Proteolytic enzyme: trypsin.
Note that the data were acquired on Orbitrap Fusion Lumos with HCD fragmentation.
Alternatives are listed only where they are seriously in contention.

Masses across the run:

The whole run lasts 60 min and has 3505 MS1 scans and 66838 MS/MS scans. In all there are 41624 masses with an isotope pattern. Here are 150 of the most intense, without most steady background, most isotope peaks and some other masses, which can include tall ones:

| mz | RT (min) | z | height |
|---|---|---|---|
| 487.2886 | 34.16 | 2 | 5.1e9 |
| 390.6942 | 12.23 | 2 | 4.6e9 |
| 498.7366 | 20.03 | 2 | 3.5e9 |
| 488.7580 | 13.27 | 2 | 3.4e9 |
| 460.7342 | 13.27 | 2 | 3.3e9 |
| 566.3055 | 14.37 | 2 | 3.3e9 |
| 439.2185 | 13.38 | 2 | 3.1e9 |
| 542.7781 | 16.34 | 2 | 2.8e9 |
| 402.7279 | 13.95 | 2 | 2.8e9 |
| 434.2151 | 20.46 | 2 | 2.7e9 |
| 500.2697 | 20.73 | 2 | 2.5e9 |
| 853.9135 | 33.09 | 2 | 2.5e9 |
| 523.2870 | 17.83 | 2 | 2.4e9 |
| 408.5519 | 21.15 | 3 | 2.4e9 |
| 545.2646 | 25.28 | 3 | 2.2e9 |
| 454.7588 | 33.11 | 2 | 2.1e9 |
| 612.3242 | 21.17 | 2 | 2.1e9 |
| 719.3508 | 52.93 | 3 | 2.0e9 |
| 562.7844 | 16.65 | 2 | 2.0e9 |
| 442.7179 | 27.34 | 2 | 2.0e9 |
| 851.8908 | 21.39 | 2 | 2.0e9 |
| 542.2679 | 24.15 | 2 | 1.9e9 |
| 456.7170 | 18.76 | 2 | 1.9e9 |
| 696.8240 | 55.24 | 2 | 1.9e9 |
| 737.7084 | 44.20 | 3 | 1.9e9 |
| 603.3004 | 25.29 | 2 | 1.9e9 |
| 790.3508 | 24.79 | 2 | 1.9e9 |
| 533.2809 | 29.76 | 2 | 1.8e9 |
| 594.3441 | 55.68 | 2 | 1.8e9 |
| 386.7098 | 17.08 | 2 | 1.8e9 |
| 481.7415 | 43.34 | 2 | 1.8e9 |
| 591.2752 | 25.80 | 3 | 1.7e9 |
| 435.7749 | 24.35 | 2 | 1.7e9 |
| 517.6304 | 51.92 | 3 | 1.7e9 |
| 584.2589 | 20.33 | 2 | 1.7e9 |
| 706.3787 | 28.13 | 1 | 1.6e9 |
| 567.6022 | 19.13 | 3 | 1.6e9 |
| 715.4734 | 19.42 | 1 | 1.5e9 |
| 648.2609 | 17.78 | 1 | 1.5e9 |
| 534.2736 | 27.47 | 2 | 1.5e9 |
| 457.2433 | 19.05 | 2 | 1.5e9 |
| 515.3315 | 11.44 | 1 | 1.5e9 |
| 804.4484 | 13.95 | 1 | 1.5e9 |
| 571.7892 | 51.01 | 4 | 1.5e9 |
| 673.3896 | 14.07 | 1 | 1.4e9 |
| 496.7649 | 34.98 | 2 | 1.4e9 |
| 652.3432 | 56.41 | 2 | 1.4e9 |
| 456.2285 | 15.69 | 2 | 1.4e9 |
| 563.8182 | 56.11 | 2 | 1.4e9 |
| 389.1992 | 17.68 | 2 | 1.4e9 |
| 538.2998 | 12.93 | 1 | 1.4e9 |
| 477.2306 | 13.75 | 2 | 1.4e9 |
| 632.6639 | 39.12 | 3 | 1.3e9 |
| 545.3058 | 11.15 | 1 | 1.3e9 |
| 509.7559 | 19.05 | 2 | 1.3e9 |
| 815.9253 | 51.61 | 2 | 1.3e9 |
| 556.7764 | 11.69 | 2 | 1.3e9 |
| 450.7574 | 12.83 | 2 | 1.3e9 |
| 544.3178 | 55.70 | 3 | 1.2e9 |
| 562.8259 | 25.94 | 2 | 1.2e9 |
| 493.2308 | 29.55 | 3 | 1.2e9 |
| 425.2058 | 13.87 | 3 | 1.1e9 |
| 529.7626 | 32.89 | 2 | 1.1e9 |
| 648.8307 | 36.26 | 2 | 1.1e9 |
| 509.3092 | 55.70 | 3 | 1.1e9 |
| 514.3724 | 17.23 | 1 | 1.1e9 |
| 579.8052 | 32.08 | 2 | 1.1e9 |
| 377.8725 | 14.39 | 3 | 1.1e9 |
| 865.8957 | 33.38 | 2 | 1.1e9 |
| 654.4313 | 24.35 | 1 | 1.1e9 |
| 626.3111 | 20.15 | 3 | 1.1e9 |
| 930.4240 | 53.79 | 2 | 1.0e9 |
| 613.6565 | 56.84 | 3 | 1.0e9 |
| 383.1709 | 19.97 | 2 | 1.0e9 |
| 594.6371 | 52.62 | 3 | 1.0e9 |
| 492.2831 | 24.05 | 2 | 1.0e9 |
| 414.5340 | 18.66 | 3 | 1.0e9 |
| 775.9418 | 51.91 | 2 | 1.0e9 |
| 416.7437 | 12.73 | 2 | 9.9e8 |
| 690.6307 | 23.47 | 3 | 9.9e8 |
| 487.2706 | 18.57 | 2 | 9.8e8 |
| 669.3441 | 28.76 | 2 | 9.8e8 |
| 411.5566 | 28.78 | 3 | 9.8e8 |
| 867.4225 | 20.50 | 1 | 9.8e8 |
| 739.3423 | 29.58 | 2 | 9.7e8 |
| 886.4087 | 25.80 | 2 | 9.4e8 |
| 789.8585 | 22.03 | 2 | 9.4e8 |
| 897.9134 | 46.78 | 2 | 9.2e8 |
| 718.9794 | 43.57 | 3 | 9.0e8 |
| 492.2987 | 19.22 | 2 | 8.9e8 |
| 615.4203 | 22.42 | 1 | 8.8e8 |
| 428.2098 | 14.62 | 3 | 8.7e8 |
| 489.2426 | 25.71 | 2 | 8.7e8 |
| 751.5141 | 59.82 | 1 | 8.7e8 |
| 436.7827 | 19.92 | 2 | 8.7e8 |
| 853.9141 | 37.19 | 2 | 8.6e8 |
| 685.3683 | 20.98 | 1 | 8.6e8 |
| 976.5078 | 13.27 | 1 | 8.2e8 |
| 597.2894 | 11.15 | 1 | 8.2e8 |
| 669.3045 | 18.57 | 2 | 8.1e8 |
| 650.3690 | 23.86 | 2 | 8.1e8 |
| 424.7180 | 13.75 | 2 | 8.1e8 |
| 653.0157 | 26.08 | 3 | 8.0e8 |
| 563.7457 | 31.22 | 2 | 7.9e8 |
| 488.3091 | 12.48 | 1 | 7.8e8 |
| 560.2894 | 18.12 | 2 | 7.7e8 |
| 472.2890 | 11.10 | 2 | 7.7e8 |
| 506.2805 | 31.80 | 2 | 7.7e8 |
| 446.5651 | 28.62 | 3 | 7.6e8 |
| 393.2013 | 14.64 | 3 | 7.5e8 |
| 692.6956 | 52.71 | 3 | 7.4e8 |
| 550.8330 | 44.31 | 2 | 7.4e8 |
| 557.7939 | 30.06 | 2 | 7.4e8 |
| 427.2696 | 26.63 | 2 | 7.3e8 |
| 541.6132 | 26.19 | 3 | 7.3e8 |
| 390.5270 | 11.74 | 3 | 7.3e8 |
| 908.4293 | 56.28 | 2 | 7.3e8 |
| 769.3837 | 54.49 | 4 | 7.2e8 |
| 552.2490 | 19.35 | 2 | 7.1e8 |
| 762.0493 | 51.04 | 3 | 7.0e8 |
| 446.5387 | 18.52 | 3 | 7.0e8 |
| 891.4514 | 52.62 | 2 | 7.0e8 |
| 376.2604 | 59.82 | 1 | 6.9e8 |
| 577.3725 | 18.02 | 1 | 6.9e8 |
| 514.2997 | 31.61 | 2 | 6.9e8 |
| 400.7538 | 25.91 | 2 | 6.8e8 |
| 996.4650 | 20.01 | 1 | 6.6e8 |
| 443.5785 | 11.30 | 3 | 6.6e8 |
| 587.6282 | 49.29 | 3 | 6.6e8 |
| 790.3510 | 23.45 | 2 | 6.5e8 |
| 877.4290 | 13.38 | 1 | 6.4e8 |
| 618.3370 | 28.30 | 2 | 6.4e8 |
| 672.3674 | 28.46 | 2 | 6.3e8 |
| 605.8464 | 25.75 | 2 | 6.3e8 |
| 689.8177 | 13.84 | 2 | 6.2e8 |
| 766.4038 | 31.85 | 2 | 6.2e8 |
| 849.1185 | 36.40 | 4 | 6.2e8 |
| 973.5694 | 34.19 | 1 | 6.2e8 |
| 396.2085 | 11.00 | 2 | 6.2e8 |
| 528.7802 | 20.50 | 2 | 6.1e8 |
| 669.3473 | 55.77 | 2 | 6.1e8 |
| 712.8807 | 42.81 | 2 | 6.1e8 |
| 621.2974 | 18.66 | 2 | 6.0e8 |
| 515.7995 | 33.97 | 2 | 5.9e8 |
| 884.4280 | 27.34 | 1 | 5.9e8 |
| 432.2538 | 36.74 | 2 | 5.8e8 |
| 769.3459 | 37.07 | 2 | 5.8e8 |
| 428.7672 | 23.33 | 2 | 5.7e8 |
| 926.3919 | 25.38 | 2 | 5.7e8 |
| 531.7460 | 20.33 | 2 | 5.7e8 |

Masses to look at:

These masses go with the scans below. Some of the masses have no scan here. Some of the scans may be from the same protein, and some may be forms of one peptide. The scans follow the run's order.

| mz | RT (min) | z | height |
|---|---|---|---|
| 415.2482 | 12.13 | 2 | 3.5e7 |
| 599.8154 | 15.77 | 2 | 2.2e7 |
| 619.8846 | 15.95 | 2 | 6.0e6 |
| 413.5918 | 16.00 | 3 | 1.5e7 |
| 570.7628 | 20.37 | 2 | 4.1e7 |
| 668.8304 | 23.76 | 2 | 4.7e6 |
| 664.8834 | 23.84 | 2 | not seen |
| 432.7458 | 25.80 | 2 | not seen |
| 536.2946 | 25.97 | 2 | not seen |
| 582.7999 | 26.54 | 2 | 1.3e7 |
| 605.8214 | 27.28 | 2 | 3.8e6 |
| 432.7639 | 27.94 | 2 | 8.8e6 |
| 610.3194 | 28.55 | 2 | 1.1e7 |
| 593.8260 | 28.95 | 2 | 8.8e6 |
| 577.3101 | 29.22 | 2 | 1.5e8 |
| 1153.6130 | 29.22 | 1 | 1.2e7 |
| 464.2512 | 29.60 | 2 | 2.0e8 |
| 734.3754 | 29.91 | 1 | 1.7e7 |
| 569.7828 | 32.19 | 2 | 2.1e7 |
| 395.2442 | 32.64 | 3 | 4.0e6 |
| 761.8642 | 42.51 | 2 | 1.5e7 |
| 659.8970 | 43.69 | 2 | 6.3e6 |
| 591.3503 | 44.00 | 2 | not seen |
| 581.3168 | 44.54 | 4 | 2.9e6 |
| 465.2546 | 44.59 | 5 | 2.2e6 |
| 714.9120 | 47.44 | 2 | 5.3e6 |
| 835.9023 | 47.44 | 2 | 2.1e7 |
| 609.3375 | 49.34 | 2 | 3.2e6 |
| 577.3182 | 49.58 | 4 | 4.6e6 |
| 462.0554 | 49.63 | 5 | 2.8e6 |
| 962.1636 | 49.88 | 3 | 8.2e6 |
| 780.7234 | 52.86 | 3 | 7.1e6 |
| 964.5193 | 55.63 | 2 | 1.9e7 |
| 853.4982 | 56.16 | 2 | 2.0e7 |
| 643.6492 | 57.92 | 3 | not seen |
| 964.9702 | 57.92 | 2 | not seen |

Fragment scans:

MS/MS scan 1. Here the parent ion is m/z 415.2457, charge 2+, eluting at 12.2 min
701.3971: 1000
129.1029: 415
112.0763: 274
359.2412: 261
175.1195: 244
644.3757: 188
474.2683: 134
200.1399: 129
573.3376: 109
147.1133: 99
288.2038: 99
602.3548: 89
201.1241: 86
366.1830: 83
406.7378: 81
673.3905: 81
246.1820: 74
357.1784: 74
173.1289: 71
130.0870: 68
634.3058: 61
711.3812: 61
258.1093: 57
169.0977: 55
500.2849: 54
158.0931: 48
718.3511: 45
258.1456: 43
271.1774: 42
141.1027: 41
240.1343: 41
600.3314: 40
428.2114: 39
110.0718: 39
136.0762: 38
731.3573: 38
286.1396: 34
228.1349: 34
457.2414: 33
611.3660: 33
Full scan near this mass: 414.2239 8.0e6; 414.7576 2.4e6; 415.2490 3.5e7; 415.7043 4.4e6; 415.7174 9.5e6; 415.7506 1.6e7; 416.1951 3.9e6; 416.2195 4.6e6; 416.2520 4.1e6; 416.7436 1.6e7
Ions assigned: y1 175.12 | y2 288.20 | y3 359.24 | y4 474.27 | y5 573.34 | y6 644.38 | y7 701.40 | y1-NH3 158.09 | y2-NH3 271.18 | y4-NH3 457.24 | b2-NH3 169.10 | b3-NH3 240.13 | precursor-NH3++ 406.74 | internal GAV 228.13 | internal AVD 286.14 | internal AVDA 357.18
Putative peptide: KGAVDAIR
Certainty: very likely

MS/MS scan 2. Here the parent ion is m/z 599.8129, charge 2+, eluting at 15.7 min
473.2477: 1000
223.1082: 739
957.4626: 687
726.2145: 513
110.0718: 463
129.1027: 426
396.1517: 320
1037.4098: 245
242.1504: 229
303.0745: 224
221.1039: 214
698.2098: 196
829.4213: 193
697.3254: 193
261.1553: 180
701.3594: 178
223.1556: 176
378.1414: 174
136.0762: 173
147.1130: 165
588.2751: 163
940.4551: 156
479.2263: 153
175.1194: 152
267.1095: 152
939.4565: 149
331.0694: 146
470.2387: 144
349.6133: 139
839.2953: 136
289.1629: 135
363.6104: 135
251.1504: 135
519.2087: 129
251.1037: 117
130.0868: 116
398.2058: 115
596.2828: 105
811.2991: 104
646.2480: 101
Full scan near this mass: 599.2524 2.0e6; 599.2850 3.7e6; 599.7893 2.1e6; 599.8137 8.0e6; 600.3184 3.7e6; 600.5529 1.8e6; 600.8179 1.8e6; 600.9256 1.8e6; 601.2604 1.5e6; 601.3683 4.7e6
Ions assigned: y1 175.12 | y2 289.16 | y4 473.25 | y5 588.28 | y6 701.36 | y7 829.42 | b2 242.15 | y8-NH3 940.46 | y8-H2O++ 470.24
Putative peptide: IQQQLDPSNR
Certainty: near certain

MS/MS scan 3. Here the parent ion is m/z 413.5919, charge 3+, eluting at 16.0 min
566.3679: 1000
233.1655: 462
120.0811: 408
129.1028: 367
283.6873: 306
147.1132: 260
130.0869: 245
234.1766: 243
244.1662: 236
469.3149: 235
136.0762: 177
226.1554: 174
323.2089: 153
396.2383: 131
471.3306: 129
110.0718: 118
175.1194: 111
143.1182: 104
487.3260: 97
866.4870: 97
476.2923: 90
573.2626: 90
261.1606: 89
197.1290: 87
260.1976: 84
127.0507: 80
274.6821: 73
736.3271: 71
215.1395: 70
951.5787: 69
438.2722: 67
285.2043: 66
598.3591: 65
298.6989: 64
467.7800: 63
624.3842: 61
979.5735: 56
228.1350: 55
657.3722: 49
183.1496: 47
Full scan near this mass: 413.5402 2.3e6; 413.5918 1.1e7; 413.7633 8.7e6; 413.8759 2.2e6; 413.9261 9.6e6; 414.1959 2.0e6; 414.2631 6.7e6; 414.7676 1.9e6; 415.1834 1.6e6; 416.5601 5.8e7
Ions assigned: y1 147.11 | y2 260.20 | y5 487.33 | y5++ 244.17 | b2 285.20 | b5 624.38 | b8 866.49 | b9 979.57 | y1-H2O 129.10 | y1-NH3 130.09 | y6-NH3 598.36 | a9 951.58
Putative peptide: RKPLEQGGLLK
Certainty: near certain

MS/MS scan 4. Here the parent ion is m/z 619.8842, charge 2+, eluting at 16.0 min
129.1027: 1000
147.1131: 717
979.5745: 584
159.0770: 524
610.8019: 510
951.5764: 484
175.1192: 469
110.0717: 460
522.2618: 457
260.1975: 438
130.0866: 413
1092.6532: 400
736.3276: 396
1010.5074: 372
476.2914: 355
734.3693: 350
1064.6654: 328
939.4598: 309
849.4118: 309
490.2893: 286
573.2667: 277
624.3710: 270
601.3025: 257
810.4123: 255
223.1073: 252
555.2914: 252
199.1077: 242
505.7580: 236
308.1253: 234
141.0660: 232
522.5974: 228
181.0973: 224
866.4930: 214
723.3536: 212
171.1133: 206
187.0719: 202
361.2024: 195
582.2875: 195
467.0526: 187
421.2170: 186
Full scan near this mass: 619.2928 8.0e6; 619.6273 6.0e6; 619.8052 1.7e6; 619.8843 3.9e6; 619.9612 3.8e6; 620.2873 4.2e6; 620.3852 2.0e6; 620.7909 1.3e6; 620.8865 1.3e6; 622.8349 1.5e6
Same neutral mass as scan 3, in a different charge state and at about the same time. Shared peaks include scan 3's b8, b9, y1 and y2.
Ions assigned: y1 147.11 | y2 260.20 | b8 866.49 | b9 979.57 | b9++ 490.29 | b10 1092.65 | y1-H2O 129.10 | y1-NH3 130.09 | a9 951.58 | a10 1064.67 | internal PLEQGG 582.29
Putative peptide: RKPLEQGGLLK
Certainty: very likely

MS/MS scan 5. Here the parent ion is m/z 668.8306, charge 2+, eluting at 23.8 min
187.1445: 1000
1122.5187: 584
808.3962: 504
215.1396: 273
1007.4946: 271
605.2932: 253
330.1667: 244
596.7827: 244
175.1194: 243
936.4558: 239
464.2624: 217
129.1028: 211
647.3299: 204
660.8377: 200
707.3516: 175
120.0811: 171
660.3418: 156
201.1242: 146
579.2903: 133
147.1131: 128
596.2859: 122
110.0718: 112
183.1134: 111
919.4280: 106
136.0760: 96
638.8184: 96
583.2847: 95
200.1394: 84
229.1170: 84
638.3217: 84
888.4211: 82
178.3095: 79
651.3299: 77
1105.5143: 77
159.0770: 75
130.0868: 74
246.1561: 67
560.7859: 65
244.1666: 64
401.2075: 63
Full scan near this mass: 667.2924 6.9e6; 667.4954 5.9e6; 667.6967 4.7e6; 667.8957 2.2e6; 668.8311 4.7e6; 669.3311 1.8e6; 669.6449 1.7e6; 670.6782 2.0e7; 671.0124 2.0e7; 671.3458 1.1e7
Ions assigned: y1 175.12 | y2 246.16 | y4 464.26 | y5 579.29 | y6 707.35 | y7 808.40 | y8 936.46 | y9 1007.49 | y10 1122.52 | b2 215.14 | b3 330.17 | b4 401.21 | y8-NH3 919.43 | a2 187.14 | internal LD-CO 201.12 | internal LD 229.12 | Imm-F 120.08
Putative peptide: TLDAQTQDFAAR
Certainty: near certain

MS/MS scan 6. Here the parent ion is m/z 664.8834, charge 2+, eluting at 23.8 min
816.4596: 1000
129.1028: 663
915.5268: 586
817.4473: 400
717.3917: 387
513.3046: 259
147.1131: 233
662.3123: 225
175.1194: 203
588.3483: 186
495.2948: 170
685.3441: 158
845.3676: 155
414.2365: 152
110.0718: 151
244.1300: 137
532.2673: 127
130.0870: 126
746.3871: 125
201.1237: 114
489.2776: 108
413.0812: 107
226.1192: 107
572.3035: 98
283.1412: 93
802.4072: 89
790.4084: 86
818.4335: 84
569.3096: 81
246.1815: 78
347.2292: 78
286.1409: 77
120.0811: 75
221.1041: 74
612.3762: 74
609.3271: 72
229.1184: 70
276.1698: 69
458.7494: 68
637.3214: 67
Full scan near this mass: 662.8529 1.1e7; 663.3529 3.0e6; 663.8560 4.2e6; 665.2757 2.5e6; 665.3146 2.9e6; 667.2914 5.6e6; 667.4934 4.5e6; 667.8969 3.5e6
Ions assigned: y1 175.12 | y4 489.28 | y5 588.35 | y6 717.39 | y7 816.46 | y8 915.53 | b3 286.14 | b4 414.24 | b5 513.30 | b6 612.38 | b5-H2O 495.29 | b11-NH3++ 569.31 | internal VE-CO 201.12 | internal VE 229.12 | internal DK 244.13
Putative peptide: LGDKVVEVSNLR
Certainty: near certain

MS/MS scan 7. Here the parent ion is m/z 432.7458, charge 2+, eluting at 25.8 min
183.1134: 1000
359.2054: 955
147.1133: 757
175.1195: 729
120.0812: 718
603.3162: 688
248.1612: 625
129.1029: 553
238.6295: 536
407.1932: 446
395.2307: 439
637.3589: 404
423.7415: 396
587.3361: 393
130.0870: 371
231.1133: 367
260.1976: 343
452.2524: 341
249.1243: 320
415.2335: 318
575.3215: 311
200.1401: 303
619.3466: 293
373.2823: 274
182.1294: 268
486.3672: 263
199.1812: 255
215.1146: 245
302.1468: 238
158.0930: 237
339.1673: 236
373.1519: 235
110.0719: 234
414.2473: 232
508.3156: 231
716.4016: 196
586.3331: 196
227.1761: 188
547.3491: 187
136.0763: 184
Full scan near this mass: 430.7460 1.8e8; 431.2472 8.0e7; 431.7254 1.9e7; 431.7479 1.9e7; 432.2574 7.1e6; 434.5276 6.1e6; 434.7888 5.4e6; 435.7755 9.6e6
Ions assigned: y1 147.11 | y2 248.16 | y3 395.23 | y4 508.32 | y5 637.36 | y1-H2O 129.10 | y1-NH3 130.09 | y5-H2O 619.35 | b3-H2O 339.17 | b4-H2O 452.25 | a2 200.14 | precursor-H2O++ 423.74 | Imm-F 120.08
Putative peptide: QVELFTK
Certainty: near certain

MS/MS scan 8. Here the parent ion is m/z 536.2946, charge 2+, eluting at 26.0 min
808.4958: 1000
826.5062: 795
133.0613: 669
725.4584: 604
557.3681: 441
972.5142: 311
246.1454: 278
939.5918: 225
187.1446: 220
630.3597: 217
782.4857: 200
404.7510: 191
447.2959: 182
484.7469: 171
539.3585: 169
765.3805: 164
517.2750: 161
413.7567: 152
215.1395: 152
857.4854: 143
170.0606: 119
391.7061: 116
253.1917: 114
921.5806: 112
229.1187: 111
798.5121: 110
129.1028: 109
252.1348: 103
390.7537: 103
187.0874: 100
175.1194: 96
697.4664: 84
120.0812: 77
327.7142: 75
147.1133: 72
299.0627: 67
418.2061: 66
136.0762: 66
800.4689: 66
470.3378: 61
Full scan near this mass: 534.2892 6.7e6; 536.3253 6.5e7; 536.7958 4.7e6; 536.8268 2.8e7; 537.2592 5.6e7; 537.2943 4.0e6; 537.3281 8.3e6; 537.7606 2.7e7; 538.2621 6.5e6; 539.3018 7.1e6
Ions assigned: y1 175.12 | y3 418.21 | y4 517.28 | y5 630.36 | y7 800.47 | y8 857.49 | y9 972.51
Putative peptide: VN[Deamidated]GGLLVQDR
Certainty: very likely

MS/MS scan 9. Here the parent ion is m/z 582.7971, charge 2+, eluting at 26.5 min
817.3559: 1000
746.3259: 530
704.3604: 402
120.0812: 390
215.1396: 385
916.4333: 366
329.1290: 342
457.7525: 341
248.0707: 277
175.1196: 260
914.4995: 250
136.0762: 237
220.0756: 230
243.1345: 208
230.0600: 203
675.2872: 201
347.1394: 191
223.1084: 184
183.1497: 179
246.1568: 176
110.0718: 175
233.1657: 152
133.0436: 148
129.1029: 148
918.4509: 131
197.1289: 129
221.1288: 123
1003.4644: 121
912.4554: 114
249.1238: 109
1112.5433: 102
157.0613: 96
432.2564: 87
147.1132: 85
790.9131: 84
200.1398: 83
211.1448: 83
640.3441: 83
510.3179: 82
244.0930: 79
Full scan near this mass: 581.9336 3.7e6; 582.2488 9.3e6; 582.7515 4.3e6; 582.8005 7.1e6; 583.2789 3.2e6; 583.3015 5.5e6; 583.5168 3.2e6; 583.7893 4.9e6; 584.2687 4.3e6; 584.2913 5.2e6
Ions assigned: y1 147.11 | y6 704.36 | y8 914.50 | y8++ 457.75 | y1-H2O 129.10 | a2 223.11 | Imm-Y 136.08
Putative peptide: YSPLSQINDK
Certainty: toss-up

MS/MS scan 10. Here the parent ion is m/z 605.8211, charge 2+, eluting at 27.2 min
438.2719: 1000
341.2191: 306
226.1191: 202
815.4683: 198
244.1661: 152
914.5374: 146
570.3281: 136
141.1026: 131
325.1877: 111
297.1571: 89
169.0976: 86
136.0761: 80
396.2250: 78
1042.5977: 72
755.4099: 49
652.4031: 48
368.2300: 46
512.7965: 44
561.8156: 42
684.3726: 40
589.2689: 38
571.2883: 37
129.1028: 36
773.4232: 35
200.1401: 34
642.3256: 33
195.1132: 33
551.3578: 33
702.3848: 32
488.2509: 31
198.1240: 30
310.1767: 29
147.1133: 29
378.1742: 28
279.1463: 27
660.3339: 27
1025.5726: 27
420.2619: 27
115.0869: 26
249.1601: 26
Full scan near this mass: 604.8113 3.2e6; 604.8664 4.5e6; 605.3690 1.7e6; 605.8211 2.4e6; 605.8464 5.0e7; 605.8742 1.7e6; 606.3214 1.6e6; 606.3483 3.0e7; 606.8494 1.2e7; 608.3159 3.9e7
Ions assigned: y1 147.11 | y1-H2O 129.10 | y2-H2O 200.14 | Imm-Y 136.08
Putative peptide: [Carbamidomethyl]-LSYDTVASVAK
Certainty: long shot
Not ruled out: LSYD[Carbamidomethyl]TVASVAK [long shot]
Localization is not certain.

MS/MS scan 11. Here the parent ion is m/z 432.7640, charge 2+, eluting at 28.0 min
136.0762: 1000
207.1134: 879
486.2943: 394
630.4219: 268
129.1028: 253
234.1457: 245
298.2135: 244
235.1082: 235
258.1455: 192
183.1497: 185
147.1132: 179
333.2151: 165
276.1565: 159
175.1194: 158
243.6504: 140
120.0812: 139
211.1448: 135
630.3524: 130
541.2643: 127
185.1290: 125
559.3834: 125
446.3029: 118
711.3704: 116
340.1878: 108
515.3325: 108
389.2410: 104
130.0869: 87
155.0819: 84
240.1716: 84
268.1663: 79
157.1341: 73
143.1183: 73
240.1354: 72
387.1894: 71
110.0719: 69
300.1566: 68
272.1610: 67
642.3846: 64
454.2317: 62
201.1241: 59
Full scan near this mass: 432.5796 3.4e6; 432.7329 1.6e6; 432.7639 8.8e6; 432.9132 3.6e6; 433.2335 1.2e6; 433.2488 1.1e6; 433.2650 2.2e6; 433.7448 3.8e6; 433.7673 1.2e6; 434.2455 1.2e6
Ions assigned: y1 147.11 | y2 234.15 | y3 333.22 | y4 446.30 | y5 559.38 | y6 630.42 | b2 235.11 | y1-H2O 129.10 | y1-NH3 130.09 | a2 207.11 | internal AL-CO 157.13 | internal AL 185.13 | internal ALL 298.21 | Imm-Y 136.08
Putative peptide: AYALLVSK
Certainty: near certain

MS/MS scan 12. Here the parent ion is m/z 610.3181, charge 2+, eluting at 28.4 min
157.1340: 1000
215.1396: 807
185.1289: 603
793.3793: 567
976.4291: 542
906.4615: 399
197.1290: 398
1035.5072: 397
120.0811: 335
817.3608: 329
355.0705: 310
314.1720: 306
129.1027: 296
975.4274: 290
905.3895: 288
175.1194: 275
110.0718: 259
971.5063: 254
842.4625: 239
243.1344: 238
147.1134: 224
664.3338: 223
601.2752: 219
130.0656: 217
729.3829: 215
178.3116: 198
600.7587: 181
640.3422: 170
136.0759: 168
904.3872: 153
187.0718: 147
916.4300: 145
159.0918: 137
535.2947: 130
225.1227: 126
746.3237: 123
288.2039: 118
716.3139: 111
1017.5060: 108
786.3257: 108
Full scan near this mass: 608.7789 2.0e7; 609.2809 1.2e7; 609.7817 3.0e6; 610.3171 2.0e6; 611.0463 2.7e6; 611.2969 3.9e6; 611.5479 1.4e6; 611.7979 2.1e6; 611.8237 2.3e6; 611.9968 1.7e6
Ions assigned: y1 147.11 | y4 535.29 | y5 664.33 | y6 793.38 | y7 906.46 | y8 1035.51 | b2 185.13 | b3 314.17 | y1-H2O 129.10 | y6-CH4SO 729.38 | y7-CH4SO 842.46 | y8-CH4SO 971.51 | a2 157.13
Putative peptide: ALEIEEM[Oxidation]QLK
Certainty: near certain

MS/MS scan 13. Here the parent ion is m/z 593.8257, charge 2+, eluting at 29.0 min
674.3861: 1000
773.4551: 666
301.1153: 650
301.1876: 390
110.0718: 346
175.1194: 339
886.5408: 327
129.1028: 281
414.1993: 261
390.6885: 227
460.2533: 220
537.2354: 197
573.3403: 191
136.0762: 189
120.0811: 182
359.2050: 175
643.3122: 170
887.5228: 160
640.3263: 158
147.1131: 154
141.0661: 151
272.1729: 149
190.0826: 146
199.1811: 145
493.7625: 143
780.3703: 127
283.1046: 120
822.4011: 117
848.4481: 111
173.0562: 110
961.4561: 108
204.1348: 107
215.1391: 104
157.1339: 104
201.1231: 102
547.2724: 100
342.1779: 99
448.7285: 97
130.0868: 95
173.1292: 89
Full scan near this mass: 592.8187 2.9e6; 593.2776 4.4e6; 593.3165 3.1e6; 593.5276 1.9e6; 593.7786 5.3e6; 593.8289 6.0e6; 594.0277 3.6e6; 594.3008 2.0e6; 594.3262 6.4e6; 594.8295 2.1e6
Ions assigned: y1 175.12 | y3 359.21 | y4 460.25 | y5 573.34 | y6 674.39 | y7 773.46 | y8 886.54 | b2 173.06 | b3 301.12 | b4 414.20 | y3-NH3 342.18 | b3-H2O 283.10 | internal VT-CO 173.13 | internal VT 201.12 | internal TL 215.14
Putative peptide: DGQLVTLTPSR
Certainty: near certain

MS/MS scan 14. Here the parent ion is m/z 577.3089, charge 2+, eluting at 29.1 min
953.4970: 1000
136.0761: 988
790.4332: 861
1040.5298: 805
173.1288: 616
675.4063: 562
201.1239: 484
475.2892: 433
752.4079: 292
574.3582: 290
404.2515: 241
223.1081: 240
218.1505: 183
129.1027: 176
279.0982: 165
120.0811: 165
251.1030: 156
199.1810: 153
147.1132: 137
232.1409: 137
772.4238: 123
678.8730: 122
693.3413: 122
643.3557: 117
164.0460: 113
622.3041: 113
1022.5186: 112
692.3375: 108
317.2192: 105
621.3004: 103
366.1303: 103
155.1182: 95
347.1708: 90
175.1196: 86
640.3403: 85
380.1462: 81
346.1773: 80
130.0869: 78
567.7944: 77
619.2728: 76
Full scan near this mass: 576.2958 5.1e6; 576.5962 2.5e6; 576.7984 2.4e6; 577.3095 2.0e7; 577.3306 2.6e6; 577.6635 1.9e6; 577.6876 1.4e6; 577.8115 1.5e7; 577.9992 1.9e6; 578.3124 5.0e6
Ions assigned: y1 147.11 | y2 218.15 | y3 317.22 | y4 404.25 | y5 475.29 | y6 574.36 | y7 675.41 | y8 790.43 | y9 953.50 | y10 1040.53 | b2 201.12 | y1-H2O 129.10 | y1-NH3 130.09 | y8-H2O 772.42 | y10-H2O 1022.52 | b3-H2O 346.18 | a2 173.13 | internal SY-CO 223.11 | internal SY 251.10 | internal YD 279.10 | internal SYD 366.13 | internal YDT 380.15 | Imm-Y 136.08
Putative peptide: LSYDTVASVAK
Certainty: near certain

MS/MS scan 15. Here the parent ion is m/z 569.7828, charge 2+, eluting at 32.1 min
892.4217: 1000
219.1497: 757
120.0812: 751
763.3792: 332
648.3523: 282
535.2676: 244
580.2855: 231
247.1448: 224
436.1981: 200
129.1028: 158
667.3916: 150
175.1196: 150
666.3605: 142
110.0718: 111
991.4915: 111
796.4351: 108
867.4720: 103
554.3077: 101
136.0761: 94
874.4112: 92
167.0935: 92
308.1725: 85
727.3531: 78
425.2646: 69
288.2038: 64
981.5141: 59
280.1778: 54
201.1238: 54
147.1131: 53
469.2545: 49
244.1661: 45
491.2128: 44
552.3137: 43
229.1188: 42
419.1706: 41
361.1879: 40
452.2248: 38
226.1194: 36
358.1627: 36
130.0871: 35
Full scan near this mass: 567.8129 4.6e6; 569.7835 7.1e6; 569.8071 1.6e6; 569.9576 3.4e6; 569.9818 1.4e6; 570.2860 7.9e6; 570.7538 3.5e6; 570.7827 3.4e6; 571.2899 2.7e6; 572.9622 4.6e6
Ions assigned: y1 175.12 | y3 436.20 | y4 535.27 | y5 648.35 | y6 763.38 | y7 892.42 | y8 991.49 | b2 247.14 | b4 491.21 | y3-NH3 419.17 | y7-H2O 874.41 | a2 219.15 | internal VT 201.12 | internal VE 229.12 | internal EDL 358.16 | Imm-F 120.08
Putative peptide: FVEDLVTC[Carbamidomethyl]R
Certainty: near certain

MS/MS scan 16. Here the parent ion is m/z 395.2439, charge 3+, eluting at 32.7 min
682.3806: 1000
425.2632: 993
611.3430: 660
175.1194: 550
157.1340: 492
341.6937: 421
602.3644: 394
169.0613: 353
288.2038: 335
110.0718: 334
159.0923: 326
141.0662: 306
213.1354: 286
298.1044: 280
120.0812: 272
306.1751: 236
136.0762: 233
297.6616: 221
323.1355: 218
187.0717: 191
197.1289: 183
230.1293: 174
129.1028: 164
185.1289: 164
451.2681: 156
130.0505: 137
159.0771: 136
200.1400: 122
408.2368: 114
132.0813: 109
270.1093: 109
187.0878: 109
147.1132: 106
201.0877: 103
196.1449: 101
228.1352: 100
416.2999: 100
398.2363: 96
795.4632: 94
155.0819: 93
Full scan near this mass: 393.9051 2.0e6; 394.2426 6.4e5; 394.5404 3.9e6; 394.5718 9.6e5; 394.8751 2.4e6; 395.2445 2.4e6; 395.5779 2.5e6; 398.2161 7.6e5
Ions assigned: none
Putative peptide: none found

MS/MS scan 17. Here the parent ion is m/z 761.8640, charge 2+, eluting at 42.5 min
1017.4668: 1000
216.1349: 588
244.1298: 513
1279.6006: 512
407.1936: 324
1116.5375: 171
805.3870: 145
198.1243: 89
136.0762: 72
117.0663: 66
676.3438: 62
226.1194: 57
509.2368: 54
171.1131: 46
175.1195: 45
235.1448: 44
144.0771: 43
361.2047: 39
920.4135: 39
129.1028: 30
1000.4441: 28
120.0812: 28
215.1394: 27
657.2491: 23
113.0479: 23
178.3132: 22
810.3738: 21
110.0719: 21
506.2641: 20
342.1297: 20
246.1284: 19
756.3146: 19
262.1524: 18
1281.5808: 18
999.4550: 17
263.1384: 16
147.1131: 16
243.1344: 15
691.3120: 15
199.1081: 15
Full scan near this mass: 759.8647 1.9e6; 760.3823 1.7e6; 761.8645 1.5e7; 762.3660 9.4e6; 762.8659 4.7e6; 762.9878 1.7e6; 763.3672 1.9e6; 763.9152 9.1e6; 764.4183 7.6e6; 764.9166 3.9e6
Ions assigned: none
Putative peptide: no reliable match

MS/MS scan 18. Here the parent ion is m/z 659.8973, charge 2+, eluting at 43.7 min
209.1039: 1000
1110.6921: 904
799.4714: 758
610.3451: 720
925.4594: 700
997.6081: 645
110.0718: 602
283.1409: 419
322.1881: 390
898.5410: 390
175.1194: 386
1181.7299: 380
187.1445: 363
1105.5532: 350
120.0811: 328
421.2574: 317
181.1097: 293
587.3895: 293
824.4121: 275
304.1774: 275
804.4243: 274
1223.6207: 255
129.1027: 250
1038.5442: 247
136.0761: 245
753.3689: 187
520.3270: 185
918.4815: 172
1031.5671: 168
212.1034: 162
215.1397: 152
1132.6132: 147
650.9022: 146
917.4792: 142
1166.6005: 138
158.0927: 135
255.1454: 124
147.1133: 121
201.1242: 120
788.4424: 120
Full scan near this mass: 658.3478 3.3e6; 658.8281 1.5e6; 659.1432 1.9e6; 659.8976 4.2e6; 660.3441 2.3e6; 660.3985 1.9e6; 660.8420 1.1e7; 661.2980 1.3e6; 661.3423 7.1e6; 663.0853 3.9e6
Ions assigned: y1 175.12 | y5 587.39 | y7 799.47 | y8 898.54 | y9 997.61 | y10 1110.69 | y11 1181.73 | b2 209.10 | b3 322.19 | b4 421.26 | b5 520.33 | y1-NH3 158.09 | b3-H2O 304.18 | a2 181.11 | internal LS 201.12 | Imm-H 110.07
Putative peptide: HAIVVPDLSLVR
Certainty: near certain

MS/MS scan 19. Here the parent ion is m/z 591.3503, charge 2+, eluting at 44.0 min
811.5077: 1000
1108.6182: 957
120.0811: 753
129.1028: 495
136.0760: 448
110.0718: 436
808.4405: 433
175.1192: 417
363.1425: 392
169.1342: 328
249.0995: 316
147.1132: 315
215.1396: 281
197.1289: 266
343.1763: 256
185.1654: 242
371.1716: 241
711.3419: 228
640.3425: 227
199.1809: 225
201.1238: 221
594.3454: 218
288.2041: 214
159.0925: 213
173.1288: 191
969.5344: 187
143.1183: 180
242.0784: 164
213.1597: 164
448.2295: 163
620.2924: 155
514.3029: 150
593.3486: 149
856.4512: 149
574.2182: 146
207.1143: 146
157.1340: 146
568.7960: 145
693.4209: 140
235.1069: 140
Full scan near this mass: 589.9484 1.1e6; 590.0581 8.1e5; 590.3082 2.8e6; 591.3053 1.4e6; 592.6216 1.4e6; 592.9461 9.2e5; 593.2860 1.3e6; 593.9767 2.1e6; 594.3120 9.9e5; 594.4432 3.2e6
Ions assigned: y1 175.12 | y4 514.30 | y7 856.45 | y8 969.53 | b2 213.16 | a2 185.17
Putative peptide: VLLNDIPLER
Certainty: very likely

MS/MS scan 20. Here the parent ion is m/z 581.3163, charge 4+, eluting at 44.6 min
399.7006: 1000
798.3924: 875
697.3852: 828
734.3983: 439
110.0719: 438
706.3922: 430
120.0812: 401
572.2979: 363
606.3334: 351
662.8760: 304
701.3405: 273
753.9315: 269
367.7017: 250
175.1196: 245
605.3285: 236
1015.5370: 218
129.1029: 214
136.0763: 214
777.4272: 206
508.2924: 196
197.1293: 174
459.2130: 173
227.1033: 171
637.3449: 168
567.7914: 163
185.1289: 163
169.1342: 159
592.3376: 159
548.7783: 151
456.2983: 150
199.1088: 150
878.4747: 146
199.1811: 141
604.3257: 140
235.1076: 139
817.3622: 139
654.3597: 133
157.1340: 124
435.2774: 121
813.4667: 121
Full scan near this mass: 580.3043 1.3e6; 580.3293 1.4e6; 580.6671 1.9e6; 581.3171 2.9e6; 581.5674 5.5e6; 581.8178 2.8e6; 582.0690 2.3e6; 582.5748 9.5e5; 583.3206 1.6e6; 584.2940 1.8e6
Ions assigned: y1 175.12 | y3 459.21 | y4 572.30 | y5 701.34 | y6 798.39 | y6++ 399.70 | y11++ 654.36 | b2 185.13 | b4 435.28 | b7 777.43 | b8 878.47 | b9 1015.54 | b11++ 606.33 | b12++ 662.88 | b13++ 706.39 | y5-CH4SO 637.34 | y6-CH4SO 734.40 | y6-CH4SO++ 367.70 | b13-H2O++ 697.39 | b14-H2O++ 753.93 | a2 157.13 | internal PV-CO 169.13 | internal PV 197.13 | internal PE-CO 199.11 | internal PE 227.10 | Imm-H 110.07
Putative peptide: IAIHLNDTHPVLSIPELM[Oxidation]HR
Certainty: near certain

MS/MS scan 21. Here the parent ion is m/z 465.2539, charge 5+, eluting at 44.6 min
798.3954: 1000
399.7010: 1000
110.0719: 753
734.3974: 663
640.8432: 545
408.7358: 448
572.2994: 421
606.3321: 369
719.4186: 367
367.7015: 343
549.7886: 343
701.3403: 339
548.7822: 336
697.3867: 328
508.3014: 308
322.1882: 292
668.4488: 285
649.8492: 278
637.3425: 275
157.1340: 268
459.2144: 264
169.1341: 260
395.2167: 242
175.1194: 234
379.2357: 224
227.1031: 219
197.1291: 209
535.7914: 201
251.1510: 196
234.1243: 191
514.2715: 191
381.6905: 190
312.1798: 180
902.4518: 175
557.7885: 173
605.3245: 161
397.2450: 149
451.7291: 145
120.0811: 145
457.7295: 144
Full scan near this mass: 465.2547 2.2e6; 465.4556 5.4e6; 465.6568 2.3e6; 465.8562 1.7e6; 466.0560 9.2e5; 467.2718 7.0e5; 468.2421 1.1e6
Same neutral mass as scan 20, in a different charge state and at about the same time. The peaks in common include that scan's b11++, y1, y3, y4, y5, y6 and y6++.
Ions assigned: y1 175.12 | y2 312.18 | y3 459.21 | y4 572.30 | y5 701.34 | y6 798.40 | y6++ 399.70 | b11++ 606.33 | y3-CH4SO 395.22 | y4-CH4SO 508.30 | y5-CH4SO 637.34 | y6-CH4SO 734.40 | y6-CH4SO++ 367.70 | b13-H2O++ 697.39 | a2 157.13 | internal PV-CO 169.13 | internal PV 197.13 | internal PE 227.10 | internal IH 251.15 | internal AIH 322.19 | internal PVLS 397.25 | Imm-H 110.07
Putative peptide: IAIHLNDTHPVLSIPELM[Oxidation]HR
Certainty: very likely

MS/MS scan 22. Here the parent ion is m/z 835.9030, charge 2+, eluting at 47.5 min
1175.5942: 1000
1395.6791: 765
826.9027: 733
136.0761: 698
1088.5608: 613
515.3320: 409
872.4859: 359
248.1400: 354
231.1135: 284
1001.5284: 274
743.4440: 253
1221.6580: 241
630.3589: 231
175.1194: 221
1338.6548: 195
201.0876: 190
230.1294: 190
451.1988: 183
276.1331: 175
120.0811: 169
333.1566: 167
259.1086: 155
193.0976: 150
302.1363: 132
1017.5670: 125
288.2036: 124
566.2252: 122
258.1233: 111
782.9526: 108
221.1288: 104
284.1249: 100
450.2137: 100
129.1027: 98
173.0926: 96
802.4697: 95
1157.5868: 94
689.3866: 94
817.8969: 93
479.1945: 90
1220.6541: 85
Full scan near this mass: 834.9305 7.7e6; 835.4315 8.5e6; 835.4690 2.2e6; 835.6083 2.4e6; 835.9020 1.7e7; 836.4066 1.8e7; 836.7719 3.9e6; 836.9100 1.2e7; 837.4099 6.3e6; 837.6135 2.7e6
Ions assigned: y1 175.12 | y2 288.20 | y4 515.33 | y5 630.36 | y6 743.44 | y7 872.49 | y8 1001.53 | y9 1088.56 | y10 1175.59 | y11 1338.65 | y12 1395.68 | b2 276.13 | b3 333.16 | y10-H2O 1157.59 | b2-H2O 258.12 | b2-NH3 259.11 | b4-NH3 479.19 | b5-NH3 566.23 | a2 248.14 | precursor-H2O++ 826.90 | Imm-F 120.08 | Imm-Y 136.08
Putative peptide: QFGYSSEELDQVIR
Certainty: near certain

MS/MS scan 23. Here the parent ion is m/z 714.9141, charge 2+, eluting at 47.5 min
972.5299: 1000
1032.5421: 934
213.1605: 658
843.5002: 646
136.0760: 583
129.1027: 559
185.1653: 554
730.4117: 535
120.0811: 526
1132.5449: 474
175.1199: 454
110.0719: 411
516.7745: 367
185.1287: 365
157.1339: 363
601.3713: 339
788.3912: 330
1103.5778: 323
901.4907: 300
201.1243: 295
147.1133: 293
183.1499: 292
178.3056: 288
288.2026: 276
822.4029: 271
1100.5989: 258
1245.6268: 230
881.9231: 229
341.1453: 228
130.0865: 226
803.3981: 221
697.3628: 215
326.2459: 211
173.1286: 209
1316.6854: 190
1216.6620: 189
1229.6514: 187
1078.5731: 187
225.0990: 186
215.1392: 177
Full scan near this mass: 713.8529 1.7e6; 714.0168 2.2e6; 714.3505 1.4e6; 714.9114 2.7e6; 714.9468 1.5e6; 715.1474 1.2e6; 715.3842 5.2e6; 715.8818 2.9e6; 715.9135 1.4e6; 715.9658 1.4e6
Ions assigned: y1 147.11 | y7 822.40 | y9 1032.54 | y9++ 516.77 | y10 1103.58 | y11 1216.66 | b2 213.16 | b3 326.25 | y1-H2O 129.10 | y1-NH3 130.09 | a2 185.17
Putative peptide: LVIAPLSC[Carbamidomethyl]SLVEK
Certainty: very likely
Probable second peptide in the scan: LSEQELEALELR/2 at m/z 715.38, with y1 175.12 | b2 201.12 | y2 288.20 | y5 601.37 | y6 730.41 | y7 843.50 | y9 1100.60

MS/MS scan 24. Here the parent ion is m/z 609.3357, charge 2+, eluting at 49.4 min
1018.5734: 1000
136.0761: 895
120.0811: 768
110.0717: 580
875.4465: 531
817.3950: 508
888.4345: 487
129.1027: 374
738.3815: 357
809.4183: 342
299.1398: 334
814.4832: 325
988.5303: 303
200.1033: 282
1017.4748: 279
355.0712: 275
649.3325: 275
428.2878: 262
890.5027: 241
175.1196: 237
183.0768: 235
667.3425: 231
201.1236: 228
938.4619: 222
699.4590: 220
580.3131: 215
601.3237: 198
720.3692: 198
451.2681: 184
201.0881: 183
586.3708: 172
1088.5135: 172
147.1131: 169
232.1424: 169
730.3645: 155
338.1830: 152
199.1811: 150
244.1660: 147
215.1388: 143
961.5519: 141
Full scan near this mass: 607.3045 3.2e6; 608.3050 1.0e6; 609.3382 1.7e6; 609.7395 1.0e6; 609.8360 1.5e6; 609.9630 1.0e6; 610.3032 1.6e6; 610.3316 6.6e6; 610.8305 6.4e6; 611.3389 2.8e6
Ions assigned: y1 175.12 | y2 232.14 | y5 586.37 | y6 699.46 | y7 814.48 | y8 961.55 | y9 1018.57 | b2 200.10 | b2-NH3 183.08 | Imm-F 120.08
Putative peptide: AQGFDLQLIGR
Certainty: near certain

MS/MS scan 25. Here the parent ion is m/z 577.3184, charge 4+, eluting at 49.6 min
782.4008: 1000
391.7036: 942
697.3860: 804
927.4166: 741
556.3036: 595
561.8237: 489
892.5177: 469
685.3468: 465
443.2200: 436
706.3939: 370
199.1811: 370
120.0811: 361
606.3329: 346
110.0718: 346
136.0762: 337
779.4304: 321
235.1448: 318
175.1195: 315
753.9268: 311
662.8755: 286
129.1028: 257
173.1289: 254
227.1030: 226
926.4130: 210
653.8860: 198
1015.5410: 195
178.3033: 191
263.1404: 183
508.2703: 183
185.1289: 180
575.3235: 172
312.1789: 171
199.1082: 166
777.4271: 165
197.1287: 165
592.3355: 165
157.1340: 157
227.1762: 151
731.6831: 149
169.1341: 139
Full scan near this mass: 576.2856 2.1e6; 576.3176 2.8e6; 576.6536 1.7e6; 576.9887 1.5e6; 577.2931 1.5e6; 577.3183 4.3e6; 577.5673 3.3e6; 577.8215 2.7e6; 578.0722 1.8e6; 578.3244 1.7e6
Against scan 21, this peptide measures about 15.99 Da lighter. Shared peaks include scan 21's b11++, y1 and y2. Shifted by that mass, divided by the ion's charge: that scan's y3 to 443.22, y4 to 556.30, y5 to 685.35, y6 to 782.40, y6++ to 391.70.
Ions assigned: y1 175.12 | y2 312.18 | y3 443.22 | y4 556.30 | y5 685.35 | y6 782.40 | y6++ 391.70 | b2 185.13 | b7 777.43 | b9 1015.54 | b9++ 508.27 | b11++ 606.33 | b12++ 662.88 | b13++ 706.39 | b13-H2O++ 697.39 | b14-H2O++ 753.93 | a2 157.13 | internal PV-CO 169.13 | internal PV 197.13 | internal PE-CO 199.11 | internal PE 227.10 | Imm-H 110.07
Putative peptide: IAIHLNDTHPVLSIPELMHR
Certainty: near certain

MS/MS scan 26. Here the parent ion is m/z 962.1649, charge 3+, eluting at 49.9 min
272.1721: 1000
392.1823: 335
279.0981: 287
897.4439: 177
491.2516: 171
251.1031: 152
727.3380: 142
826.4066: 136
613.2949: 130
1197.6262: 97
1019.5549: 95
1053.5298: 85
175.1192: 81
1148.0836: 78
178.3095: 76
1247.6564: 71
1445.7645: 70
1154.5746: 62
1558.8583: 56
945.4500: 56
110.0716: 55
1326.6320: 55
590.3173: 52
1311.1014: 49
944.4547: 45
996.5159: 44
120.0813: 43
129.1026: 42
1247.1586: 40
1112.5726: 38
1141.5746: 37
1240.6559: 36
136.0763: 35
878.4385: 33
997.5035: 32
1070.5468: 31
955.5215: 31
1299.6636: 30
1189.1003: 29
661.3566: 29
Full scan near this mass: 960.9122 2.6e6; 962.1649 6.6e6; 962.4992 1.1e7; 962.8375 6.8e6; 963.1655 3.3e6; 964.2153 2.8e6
Ions assigned: y1 175.12 | y2 272.17 | y5 613.29 | y6 727.34 | y7 826.41 | y8 897.44 | y9 996.52 | y10 1053.53 | y11 1154.57 | y13 1326.63 | y21++ 1112.57 | y22++ 1148.08 | y23++ 1197.63 | y24++ 1247.16 | b2 279.10 | b3 392.18 | b4 491.25 | b5 590.32 | b6 661.36 | b9 1019.55 | b13 1445.76 | b14 1558.86 | y23-NH3++ 1189.10 | a2 251.10 | Imm-Y 136.08 | y24++ iso1 1247.66
Putative peptide: DYLVVATTRPETVLGDTGVAVNPEDPR
Certainty: near certain

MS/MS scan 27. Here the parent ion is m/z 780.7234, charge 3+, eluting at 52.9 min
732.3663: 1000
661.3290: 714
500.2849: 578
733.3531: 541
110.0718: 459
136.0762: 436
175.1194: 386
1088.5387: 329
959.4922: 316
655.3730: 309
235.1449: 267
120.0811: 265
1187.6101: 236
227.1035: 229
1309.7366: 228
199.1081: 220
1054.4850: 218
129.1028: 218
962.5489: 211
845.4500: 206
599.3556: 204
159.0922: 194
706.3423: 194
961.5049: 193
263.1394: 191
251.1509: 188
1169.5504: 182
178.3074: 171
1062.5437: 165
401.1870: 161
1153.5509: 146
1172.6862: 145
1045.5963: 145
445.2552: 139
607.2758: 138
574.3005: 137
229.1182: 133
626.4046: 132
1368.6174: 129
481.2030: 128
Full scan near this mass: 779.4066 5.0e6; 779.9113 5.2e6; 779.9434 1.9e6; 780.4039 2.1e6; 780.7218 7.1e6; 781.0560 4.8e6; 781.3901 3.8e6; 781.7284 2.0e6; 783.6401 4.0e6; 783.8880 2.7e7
Ions assigned: y1 175.12 | y4 445.26 | y5 574.30 | y6 661.33 | y7 732.37 | y8 845.45 | y9 959.49 | y10 1088.54 | y11 1187.61 | b2 263.14 | b5 607.28 | b6 706.34 | b9 1054.49 | b10 1153.55 | a2 235.14 | internal VE 229.12 | Imm-Y 136.08
Putative peptide: YVESQVYQGVVENLASEQAAR
Certainty: near certain

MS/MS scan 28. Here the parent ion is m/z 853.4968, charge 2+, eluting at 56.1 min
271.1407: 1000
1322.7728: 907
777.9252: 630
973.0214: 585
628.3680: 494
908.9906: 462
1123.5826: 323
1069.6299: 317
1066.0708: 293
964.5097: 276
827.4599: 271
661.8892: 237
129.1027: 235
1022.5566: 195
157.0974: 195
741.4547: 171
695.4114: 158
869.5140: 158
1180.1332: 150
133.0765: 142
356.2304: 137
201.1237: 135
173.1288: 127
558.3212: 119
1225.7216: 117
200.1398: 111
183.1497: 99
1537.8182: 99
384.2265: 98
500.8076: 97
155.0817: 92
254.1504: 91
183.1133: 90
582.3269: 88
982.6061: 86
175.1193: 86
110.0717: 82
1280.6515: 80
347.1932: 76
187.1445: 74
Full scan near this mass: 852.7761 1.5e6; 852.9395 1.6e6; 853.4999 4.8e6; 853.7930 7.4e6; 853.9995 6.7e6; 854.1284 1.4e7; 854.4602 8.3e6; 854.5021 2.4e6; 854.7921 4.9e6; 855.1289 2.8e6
Ions assigned: y3 347.19 | y6 628.37 | y7 741.45 | y8 869.51 | y9 982.61 | y10 1069.63 | y12 1225.72 | y13 1322.77 | y13++ 661.89 | b2 157.10 | b3 271.14 | b4 384.23 | a2 129.10 | a4 356.23 | internal PG 155.08 | internal SI-CO 173.13 | internal SI-H2O 183.11 | internal SI 201.12 | internal PGV 254.15 | internal PGVSIQ 582.33
Putative peptide: GVNLPGVSIQLPALAEK
Certainty: near certain

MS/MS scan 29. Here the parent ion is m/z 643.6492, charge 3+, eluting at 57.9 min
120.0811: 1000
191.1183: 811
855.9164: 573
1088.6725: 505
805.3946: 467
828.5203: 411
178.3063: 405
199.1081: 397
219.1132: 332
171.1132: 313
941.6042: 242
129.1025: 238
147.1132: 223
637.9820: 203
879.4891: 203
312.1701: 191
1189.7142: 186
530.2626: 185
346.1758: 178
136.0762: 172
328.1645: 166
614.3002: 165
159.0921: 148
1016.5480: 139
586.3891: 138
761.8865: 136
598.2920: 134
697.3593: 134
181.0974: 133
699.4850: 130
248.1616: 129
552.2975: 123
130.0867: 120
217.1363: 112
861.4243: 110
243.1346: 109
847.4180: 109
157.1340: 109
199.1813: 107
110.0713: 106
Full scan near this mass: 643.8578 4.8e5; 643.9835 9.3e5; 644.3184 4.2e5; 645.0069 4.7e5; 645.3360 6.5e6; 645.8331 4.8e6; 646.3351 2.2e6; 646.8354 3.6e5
Ions assigned: none
Putative peptide: not identified

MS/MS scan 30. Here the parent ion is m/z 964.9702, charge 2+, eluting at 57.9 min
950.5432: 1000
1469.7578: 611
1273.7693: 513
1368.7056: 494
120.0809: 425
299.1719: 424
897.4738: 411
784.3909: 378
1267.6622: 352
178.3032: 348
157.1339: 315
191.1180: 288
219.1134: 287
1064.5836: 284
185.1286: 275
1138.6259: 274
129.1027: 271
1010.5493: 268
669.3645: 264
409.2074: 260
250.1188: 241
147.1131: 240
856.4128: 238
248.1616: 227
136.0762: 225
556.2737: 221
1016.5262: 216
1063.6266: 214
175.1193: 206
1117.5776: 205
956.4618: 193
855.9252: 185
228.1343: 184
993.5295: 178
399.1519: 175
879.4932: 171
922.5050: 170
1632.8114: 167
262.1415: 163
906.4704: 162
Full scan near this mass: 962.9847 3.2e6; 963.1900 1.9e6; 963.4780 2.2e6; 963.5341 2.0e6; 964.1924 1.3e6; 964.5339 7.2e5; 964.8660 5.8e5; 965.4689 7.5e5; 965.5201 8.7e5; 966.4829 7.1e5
Ions assigned: none
Putative peptide: no reliable match

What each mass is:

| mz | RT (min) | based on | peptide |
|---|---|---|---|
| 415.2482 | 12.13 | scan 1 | KGAVDAIR |
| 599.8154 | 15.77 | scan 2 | IQQQLDPSNR |
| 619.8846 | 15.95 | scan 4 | RKPLEQGGLLK |
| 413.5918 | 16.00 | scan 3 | RKPLEQGGLLK |
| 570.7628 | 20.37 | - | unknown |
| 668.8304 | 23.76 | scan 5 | TLDAQTQDFAAR |
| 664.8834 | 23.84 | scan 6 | LGDKVVEVSNLR |
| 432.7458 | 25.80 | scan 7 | QVELFTK |
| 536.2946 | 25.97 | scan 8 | VN[Deamidated]GGLLVQDR |
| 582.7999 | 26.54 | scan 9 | YSPLSQINDK (only a guess) |
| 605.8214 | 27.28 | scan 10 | [Carbamidomethyl]-LSYDTVASVAK (only a guess) |
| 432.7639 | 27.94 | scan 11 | AYALLVSK |
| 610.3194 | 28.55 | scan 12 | ALEIEEM[Oxidation]QLK |
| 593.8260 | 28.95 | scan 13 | DGQLVTLTPSR |
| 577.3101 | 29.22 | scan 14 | LSYDTVASVAK |
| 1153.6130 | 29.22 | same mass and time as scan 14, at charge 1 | LSYDTVASVAK |
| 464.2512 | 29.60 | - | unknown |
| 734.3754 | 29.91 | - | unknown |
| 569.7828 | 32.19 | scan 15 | FVEDLVTC[Carbamidomethyl]R |
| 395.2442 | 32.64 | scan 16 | unknown |
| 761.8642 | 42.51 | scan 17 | unknown |
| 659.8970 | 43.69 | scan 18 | HAIVVPDLSLVR |
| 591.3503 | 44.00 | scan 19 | VLLNDIPLER |
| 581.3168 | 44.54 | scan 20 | IAIHLNDTHPVLSIPELM[Oxidation]HR |
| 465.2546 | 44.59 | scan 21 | IAIHLNDTHPVLSIPELM[Oxidation]HR |
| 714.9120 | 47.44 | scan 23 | LVIAPLSC[Carbamidomethyl]SLVEK |
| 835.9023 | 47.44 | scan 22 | QFGYSSEELDQVIR |
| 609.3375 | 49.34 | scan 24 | AQGFDLQLIGR |
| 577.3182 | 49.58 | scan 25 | IAIHLNDTHPVLSIPELMHR |
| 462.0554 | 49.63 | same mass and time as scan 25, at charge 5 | IAIHLNDTHPVLSIPELMHR |
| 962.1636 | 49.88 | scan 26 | DYLVVATTRPETVLGDTGVAVNPEDPR |
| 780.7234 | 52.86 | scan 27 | YVESQVYQGVVENLASEQAAR |
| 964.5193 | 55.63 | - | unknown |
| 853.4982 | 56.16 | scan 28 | GVNLPGVSIQLPALAEK |
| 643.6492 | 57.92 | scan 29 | unknown |
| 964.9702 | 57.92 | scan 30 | unknown |